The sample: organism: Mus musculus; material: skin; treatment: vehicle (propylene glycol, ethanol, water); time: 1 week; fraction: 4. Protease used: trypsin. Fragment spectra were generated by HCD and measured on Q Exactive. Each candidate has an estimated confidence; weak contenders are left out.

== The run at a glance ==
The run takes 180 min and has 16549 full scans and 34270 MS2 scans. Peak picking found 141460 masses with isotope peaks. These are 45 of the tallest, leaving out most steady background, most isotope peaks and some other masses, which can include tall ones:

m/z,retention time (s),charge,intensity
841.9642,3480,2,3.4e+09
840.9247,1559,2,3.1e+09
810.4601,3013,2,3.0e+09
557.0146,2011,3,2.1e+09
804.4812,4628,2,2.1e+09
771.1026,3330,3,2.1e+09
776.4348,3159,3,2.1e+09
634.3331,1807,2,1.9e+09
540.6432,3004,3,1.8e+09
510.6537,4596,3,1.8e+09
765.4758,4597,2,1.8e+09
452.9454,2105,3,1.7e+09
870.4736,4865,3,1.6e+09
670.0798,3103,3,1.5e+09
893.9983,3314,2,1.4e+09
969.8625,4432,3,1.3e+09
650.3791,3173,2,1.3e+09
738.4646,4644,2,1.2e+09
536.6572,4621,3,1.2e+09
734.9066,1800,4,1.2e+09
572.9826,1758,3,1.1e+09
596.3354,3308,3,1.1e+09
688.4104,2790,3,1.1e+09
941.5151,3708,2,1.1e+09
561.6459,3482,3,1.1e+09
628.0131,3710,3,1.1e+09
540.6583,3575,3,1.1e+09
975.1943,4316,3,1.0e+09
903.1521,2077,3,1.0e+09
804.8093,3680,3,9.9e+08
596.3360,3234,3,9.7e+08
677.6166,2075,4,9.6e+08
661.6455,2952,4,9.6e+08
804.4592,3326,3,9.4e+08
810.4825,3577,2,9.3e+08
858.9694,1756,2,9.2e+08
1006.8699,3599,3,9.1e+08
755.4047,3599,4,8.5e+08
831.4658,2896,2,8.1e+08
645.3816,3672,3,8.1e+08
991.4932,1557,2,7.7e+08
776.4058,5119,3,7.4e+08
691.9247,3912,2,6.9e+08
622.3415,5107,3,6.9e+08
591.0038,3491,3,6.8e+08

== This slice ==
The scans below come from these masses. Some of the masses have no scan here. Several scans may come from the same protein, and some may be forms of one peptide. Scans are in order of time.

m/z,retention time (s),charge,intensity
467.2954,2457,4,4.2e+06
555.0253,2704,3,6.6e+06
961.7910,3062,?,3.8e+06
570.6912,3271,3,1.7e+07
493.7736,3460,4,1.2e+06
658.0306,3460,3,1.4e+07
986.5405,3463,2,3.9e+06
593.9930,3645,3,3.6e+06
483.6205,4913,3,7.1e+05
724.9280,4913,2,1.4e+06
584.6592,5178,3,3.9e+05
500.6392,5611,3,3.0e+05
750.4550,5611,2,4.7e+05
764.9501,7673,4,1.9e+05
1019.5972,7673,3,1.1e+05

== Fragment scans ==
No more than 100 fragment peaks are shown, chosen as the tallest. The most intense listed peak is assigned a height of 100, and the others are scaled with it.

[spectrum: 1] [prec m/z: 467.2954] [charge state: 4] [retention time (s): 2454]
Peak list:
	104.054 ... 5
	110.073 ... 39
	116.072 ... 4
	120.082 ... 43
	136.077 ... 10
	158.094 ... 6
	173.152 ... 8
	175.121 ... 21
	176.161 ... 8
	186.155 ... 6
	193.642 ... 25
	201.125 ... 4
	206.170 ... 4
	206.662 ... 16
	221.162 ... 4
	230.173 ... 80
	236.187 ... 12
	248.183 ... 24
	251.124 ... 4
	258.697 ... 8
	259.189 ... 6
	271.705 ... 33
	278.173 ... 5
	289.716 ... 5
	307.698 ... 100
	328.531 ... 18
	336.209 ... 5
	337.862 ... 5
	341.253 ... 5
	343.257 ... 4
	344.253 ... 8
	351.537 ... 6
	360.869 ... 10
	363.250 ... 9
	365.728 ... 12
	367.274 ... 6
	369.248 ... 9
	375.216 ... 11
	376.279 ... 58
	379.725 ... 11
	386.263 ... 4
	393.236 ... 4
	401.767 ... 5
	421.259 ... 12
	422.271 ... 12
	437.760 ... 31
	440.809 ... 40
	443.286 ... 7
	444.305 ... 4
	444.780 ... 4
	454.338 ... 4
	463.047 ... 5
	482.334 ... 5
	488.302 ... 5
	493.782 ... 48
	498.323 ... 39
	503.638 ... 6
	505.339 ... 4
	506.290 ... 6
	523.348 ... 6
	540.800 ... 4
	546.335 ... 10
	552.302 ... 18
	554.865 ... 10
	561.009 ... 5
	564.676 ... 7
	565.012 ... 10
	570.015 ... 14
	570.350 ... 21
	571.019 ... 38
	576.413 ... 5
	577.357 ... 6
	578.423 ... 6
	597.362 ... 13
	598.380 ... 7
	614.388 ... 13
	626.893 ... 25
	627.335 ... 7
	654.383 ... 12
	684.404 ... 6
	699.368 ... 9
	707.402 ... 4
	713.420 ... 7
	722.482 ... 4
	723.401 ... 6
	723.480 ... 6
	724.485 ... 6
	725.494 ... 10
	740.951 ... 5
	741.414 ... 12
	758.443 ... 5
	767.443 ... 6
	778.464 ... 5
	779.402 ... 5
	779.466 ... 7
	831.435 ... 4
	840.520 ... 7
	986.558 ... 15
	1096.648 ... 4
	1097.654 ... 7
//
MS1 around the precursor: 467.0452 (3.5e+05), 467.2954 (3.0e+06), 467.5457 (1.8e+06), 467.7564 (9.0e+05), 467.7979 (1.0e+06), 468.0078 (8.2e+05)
Ions assigned: 376.279 -> y1 +K(tmt), 367.274 -> y2++ +K(tmt), 440.809 -> y3++ +F, 498.323 -> y4++ +D, 554.865 -> y5++ +L, 598.380 -> y6++ +S, 626.893 -> y7++ +G, 684.404 -> y8++ +D, 740.951 -> y9++ +I, 193.642 -> b1++ +(tmt)-R, 614.388 -> b3 +ID, 307.698 -> b3++, 336.209 -> b4++ +G, 758.443 -> b5 +S, 379.725 -> b5++, 986.558 -> b7 +LD, 493.782 -> b7++, 482.334 -> b2-NH3, 597.362 -> b3-NH3, 654.383 -> b4-NH3, 741.414 -> b5-NH3, 120.082 -> imm F, 230.173 -> intact tag
Candidates:
1) (tmt)-RIDGSLDFK(tmt)K(tmt) - 99%
Protein: Fibrinogen gamma chain (Fgg, Q8VCM7, Mus musculus)

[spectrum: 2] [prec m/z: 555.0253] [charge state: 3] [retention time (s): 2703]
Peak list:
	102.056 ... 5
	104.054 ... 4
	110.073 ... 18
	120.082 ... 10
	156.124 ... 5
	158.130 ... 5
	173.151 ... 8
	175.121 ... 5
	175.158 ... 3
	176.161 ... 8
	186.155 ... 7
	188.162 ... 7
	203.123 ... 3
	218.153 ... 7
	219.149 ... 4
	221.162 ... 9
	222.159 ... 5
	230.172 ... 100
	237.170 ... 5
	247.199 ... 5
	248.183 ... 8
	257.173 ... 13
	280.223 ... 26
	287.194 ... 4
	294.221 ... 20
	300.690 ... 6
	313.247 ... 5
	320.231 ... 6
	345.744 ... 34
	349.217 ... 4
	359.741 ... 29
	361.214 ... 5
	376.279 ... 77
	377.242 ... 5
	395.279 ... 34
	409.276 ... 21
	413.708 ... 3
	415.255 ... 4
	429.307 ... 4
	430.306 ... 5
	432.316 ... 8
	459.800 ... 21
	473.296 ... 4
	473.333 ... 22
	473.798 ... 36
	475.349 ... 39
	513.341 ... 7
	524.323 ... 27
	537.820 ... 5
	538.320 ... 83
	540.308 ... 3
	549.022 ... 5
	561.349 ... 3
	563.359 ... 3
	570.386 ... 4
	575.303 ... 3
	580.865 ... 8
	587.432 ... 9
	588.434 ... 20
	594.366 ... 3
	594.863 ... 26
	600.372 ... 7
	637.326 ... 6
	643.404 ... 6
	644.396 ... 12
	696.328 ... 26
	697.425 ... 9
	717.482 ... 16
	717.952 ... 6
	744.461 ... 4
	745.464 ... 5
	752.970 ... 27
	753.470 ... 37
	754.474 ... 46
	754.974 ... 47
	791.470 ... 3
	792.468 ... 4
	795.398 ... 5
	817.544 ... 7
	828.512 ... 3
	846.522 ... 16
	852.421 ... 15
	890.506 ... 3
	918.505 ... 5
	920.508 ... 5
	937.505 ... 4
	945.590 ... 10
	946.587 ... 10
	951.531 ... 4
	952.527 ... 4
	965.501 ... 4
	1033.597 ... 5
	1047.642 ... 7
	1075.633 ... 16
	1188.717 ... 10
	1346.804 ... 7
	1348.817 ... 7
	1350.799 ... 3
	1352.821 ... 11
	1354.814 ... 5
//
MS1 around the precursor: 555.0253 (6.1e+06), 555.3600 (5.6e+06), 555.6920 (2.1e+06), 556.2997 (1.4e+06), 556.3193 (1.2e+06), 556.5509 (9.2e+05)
Ions assigned: 376.279 -> y1 +K(tmt), 475.349 -> y2 +V, 588.434 -> y3 +I, 717.482 -> y4 +E, 846.522 -> y5 +E, 945.590 -> y6 +V, 473.296 -> y6++, 587.432 -> b1 +(tmt)-K(tmt), 294.221 -> b1++, 359.741 -> b2++ +M, 817.544 -> b3 +V, 409.276 -> b3++, 946.587 -> b4 +E, 473.798 -> b4++, 1075.633 -> b5 +E, 538.320 -> b5++, 1188.717 -> b6 +I, 594.863 -> b6++, 644.396 -> b7++ +V, 828.512 -> y5-H2O, 415.255 -> y5-NH3++, 1047.642 -> a5, 549.022 -> precursor-H2O+++, 102.056 -> imm E, 104.054 -> imm M, 230.172 -> intact tag
Candidates:
1) (tmt)-K(tmt)MVEEIVK(tmt) - 99%
Protein: Fibrinogen gamma chain (Fgg, Q8VCM7, Mus musculus)

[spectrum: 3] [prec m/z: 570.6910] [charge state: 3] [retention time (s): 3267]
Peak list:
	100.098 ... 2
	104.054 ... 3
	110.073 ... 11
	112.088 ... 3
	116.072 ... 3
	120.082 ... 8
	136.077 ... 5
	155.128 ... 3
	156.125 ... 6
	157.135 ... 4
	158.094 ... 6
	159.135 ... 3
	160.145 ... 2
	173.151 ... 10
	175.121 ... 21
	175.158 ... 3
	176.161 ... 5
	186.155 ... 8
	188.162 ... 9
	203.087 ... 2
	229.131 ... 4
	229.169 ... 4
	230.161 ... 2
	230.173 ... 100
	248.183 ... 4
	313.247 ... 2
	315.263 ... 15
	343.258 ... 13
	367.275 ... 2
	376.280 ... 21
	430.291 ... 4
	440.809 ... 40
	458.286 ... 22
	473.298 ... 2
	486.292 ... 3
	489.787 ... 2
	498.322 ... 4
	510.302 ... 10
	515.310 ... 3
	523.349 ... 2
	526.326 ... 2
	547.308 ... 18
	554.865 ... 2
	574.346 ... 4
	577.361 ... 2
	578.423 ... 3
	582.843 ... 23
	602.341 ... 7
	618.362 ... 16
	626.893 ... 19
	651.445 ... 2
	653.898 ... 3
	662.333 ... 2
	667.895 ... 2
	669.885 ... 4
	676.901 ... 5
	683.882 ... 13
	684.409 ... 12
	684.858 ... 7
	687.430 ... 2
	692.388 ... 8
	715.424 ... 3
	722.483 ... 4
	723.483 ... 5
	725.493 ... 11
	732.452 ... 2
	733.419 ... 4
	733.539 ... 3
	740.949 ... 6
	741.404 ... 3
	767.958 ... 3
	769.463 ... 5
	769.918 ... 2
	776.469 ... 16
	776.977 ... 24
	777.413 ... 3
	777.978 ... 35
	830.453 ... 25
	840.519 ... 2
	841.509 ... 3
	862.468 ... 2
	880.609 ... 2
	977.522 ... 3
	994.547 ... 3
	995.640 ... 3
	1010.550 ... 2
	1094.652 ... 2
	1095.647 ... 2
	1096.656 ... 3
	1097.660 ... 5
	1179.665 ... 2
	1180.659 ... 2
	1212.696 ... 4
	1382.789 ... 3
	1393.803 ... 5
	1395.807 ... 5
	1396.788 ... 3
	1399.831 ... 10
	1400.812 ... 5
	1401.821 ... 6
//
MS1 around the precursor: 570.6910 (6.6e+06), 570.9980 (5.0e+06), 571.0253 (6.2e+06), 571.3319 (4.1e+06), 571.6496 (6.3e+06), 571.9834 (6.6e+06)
Relative to scan 1, this peptide measures about 156.10 Da lighter. Recurring here: scan 1's y1, y2++, y3++, y4++, y5++, y7++ and y8++. Moved by the same mass: scan 1's b3 to 458.286 (b2 here), b5 to 602.341 (b4 here), b7 to 830.453 (b6 here).
Ions assigned: 376.280 -> y1 +K(tmt), 733.539 -> y2 +K(tmt), 367.275 -> y2++, 880.609 -> y3 +F, 440.809 -> y3++, 995.640 -> y4 +D, 498.322 -> y4++, 554.865 -> y5++ +L, 626.893 -> y7++ +GS, 684.409 -> y8++ +D, 343.258 -> b1 +(tmt)-I, 458.286 -> b2 +D, 515.310 -> b3 +G, 602.341 -> b4 +S, 715.424 -> b5 +L, 830.453 -> b6 +D, 977.522 -> b7 +F, 667.895 -> b8++ +K(tmt), 315.263 -> a1, 430.291 -> a2, 574.346 -> a4, 687.430 -> a5, 120.082 -> imm F, 230.173 -> intact tag
Candidates:
1) (tmt)-IDGSLDFK(tmt)K(tmt) - 99%
Protein: Fibrinogen gamma chain (Fgg, Q8VCM7, Mus musculus)

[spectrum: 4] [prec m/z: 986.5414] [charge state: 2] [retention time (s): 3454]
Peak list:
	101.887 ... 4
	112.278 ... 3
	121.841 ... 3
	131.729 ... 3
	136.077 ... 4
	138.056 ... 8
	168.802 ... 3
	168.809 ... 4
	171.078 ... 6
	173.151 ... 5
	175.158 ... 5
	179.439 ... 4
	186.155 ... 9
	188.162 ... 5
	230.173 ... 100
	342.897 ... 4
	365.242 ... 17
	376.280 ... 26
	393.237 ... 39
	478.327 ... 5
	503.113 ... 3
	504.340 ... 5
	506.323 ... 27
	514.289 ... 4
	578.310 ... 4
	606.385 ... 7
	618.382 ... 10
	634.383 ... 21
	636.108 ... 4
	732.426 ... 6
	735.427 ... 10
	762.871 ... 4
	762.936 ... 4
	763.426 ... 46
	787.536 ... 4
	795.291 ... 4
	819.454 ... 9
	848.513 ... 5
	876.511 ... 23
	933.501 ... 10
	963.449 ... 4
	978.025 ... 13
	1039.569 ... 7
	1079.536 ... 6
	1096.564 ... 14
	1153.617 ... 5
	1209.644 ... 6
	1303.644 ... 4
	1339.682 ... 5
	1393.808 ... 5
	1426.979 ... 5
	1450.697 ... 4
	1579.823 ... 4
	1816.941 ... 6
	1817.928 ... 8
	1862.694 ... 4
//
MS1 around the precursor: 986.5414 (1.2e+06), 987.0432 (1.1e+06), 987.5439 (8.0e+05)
Ions assigned: 376.280 -> y1 +K(tmt), 504.340 -> y2 +Q, 618.382 -> y3 +N, 732.426 -> y4 +N, 819.454 -> y5 +S, 933.501 -> y6 +N, 1096.564 -> y7 +Y, 1209.644 -> y8 +I, 1579.823 -> y11 +LQE, 393.237 -> b1 +(tmt)-Y, 506.323 -> b2 +L, 634.383 -> b3 +Q, 763.426 -> b4 +E, 876.511 -> b5 +I, 1039.569 -> b6 +Y, 1153.617 -> b7 +N, 1079.536 -> y7-NH3, 365.242 -> a1, 478.327 -> a2, 606.385 -> a3, 735.427 -> a4, 848.513 -> a5, 978.025 -> precursor-NH3++, 136.077 -> imm Y, 230.173 -> intact tag
Candidates:
1) (tmt)-YLQEIYNSNNQK(tmt) - 99%
Protein: Fibrinogen gamma chain (Fgg, Q8VCM7, Mus musculus)

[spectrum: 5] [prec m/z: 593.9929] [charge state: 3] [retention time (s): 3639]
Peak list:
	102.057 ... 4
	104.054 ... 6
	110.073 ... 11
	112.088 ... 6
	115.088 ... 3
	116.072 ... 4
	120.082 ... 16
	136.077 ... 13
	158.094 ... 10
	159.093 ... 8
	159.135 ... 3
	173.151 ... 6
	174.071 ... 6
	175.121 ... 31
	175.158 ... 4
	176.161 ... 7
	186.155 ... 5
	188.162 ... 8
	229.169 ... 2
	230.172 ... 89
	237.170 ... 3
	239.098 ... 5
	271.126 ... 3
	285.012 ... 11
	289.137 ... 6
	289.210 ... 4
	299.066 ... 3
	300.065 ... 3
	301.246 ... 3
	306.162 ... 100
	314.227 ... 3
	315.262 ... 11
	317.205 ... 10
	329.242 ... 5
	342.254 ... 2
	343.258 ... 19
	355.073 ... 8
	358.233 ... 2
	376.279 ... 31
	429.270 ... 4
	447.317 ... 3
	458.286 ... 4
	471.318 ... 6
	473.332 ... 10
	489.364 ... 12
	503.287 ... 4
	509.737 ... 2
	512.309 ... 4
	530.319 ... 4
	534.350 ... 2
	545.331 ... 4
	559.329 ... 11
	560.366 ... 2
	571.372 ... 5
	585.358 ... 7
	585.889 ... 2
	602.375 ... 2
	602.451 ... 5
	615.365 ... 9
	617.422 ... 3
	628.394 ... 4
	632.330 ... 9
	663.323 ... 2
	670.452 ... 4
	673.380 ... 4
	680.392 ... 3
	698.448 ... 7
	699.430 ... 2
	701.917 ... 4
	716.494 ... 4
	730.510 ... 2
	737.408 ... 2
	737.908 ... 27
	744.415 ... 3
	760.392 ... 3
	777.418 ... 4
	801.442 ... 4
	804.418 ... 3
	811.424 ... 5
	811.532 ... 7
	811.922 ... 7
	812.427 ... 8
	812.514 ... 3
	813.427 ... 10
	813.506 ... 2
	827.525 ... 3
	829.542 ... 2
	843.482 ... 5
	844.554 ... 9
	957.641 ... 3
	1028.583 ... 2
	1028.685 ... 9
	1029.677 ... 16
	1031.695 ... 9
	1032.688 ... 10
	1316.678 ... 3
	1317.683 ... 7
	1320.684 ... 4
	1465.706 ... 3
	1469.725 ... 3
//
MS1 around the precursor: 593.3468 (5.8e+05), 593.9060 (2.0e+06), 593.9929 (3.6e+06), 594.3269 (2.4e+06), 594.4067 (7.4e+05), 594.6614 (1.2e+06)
Ions assigned: 175.121 -> y1 +R, 306.162 -> y2 +M, 663.323 -> y5 +LED, 317.205 -> b1 +(tmt)-S, 503.287 -> b2 +W, 632.330 -> b3 +E, 760.392 -> b4 +Q, 559.329 -> b5++ +K(tmt), 680.392 -> b7++ +LE, 737.908 -> b8++ +D, 158.094 -> y1-NH3, 289.137 -> y2-NH3, 289.210 -> a1, 102.057 -> imm E, 104.054 -> imm M, 112.088 -> imm R-NH3, 159.093 -> imm W, 230.172 -> intact tag
Candidates:
1) (tmt)-SWEQK(tmt)LEDMR - 99%
Protein: Hsp90 co-chaperone Cdc37 (Cdc37, Q61081, Mus musculus)

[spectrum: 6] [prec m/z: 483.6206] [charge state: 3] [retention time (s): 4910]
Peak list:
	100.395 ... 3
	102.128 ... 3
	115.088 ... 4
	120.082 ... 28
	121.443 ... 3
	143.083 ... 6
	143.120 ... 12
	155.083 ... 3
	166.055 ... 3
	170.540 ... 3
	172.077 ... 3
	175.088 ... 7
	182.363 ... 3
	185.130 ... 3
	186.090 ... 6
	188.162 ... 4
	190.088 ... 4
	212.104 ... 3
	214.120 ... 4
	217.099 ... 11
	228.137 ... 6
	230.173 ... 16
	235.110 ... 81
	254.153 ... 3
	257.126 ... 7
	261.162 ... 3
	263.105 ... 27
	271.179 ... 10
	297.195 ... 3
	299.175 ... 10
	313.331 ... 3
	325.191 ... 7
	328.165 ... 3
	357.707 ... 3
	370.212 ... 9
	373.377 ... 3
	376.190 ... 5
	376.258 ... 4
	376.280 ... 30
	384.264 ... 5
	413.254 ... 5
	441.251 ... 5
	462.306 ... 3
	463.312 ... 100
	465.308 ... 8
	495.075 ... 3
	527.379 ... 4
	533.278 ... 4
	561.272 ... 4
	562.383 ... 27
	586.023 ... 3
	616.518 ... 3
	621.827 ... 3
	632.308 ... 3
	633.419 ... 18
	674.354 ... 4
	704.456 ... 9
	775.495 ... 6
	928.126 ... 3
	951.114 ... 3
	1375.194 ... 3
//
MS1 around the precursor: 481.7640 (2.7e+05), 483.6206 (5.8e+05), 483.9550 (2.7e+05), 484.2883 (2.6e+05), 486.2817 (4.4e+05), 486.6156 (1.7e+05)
Ions assigned: 376.280 -> y1 +K(tmt), 463.312 -> y2 +S, 562.383 -> y3 +V, 633.419 -> y4 +A, 704.456 -> y5 +A, 775.495 -> y6 +A, 263.105 -> b2 +DF, 376.190 -> b3 +L, 561.272 -> b6 +AGG, 674.354 -> b7 +I, 235.110 -> a2, 533.278 -> a6, 115.088 -> int(AA-CO), 143.083 -> int(AA), 185.130 -> int(LA), 186.090 -> int(AGG), 214.120 -> int(AAA), 228.137 -> int(GGI), 261.162 -> int(FL), 299.175 -> int(LAGG), 120.082 -> imm F, 230.173 -> intact tag
Candidates:
1) DFLAGGIAAAVSK(tmt) - 99%
Protein: ADP/ATP translocase 1 (Slc25a4, P48962, Mus musculus)

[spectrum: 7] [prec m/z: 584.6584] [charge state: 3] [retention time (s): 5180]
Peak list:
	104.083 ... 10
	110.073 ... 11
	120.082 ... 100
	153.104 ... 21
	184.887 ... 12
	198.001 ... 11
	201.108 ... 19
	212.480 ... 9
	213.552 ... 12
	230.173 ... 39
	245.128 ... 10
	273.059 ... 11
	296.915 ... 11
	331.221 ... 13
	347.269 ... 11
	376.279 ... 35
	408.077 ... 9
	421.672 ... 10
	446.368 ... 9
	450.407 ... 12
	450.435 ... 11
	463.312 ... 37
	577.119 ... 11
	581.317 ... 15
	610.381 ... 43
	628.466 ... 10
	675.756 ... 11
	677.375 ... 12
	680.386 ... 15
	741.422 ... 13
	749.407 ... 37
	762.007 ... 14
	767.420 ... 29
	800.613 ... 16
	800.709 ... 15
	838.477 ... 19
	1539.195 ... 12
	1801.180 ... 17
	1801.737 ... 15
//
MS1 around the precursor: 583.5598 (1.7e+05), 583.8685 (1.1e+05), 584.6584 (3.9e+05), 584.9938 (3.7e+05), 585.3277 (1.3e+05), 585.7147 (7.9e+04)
Ions assigned: 376.279 -> y1 +K(tmt), 463.312 -> y2 +S, 610.381 -> y3 +F, 741.422 -> y4 +M, 838.477 -> y5 +P, 331.221 -> b1 +(tmt)-T, 581.317 -> b3 +YS, 680.386 -> b4 +V, 767.420 -> b5 +S, 749.407 -> b5-H2O, 120.082 -> imm F, 230.173 -> intact tag
Candidates:
1) (tmt)-TYSVSFPMFSK(tmt) - 99%
Protein: Glutathione peroxidase 7 (Gpx7, Q99LJ6, Mus musculus)

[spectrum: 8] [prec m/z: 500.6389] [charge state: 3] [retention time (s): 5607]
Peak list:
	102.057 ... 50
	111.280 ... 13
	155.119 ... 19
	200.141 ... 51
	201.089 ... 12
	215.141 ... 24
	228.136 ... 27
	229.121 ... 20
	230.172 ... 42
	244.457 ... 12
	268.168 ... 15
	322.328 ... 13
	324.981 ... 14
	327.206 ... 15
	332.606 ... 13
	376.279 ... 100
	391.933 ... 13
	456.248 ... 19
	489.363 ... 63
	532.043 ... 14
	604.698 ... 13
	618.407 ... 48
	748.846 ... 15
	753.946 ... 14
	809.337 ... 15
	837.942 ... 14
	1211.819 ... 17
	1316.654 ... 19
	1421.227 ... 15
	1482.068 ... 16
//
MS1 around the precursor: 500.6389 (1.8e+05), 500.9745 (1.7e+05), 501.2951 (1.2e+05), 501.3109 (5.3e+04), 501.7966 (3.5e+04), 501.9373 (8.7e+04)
Ions assigned: 376.279 -> y1 +K(tmt), 489.363 -> y2 +L, 618.407 -> y3 +E, 228.136 -> b2 +NL, 327.206 -> b3 +V, 456.248 -> b4 +E, 200.141 -> a2, 201.089 -> int(AE), 229.121 -> int(VE), 102.057 -> imm E, 230.172 -> intact tag
Candidates:
1) NLVELAELELK(tmt) - 99%
Protein: Sorting nexin-6 (Snx6, Q6P8X1, Mus musculus)

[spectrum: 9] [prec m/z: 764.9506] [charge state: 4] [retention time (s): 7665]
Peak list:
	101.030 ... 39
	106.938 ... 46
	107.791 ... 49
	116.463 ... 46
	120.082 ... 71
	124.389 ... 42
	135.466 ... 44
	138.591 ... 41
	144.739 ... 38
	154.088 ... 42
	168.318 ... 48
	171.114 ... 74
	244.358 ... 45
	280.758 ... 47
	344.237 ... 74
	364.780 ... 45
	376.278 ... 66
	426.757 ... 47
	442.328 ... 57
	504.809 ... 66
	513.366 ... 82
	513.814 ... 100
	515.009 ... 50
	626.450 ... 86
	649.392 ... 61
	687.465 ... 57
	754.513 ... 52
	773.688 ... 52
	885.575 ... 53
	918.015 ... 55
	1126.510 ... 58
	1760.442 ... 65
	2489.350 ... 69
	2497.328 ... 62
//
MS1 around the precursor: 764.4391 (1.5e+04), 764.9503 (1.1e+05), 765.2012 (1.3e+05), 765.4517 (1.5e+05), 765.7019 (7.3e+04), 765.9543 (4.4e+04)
Ions assigned: 376.278 -> y1 +K(tmt), 687.465 -> y4 +PTI, 344.237 -> y4++, 885.575 -> y6 +PT, 442.328 -> b2 +(tmt)-LV, 513.366 -> b3 +A, 626.450 -> b4 +L, 754.513 -> b5 +Q, 120.082 -> imm F
Candidates:
1) (tmt)-LVALQGQSLILEC(cam)IAEGFPTPTIK(tmt) - 90%
Protein: Neural cell adhesion molecule L1 (L1cam, P11627, Mus musculus)

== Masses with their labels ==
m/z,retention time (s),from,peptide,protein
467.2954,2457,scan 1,(tmt)-RIDGSLDFK(tmt)K(tmt),Fgg
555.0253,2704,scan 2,(tmt)-K(tmt)MVEEIVK(tmt),Fgg
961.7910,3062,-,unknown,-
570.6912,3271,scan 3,(tmt)-IDGSLDFK(tmt)K(tmt),Fgg
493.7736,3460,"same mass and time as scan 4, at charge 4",(tmt)-YLQEIYNSNNQK(tmt),Fgg
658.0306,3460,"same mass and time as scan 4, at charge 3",(tmt)-YLQEIYNSNNQK(tmt),Fgg
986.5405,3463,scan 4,(tmt)-YLQEIYNSNNQK(tmt),Fgg
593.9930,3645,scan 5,(tmt)-SWEQK(tmt)LEDMR,Cdc37
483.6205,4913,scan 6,DFLAGGIAAAVSK(tmt),Slc25a4
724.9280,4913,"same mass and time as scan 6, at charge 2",DFLAGGIAAAVSK(tmt),Slc25a4
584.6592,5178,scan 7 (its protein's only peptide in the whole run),(tmt)-TYSVSFPMFSK(tmt),Gpx7 (rests on one peptide)
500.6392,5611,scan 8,NLVELAELELK(tmt),Snx6
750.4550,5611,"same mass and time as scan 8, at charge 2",NLVELAELELK(tmt),Snx6
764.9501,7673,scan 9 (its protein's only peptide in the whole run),(tmt)-LVALQGQSLILEC(cam)IAEGFPTPTIK(tmt),L1cam (rests on one peptide)
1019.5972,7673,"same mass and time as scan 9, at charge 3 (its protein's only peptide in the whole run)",(tmt)-LVALQGQSLILEC(cam)IAEGFPTPTIK(tmt),L1cam (rests on one peptide)

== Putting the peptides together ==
- Scans 1, 2, 3 and 4: 4 peptides of Fibrinogen gamma chain (Fgg, Q8VCM7, Mus musculus). These scans cover residues 113-120, 134-145 and 222-231 of its 436 residues.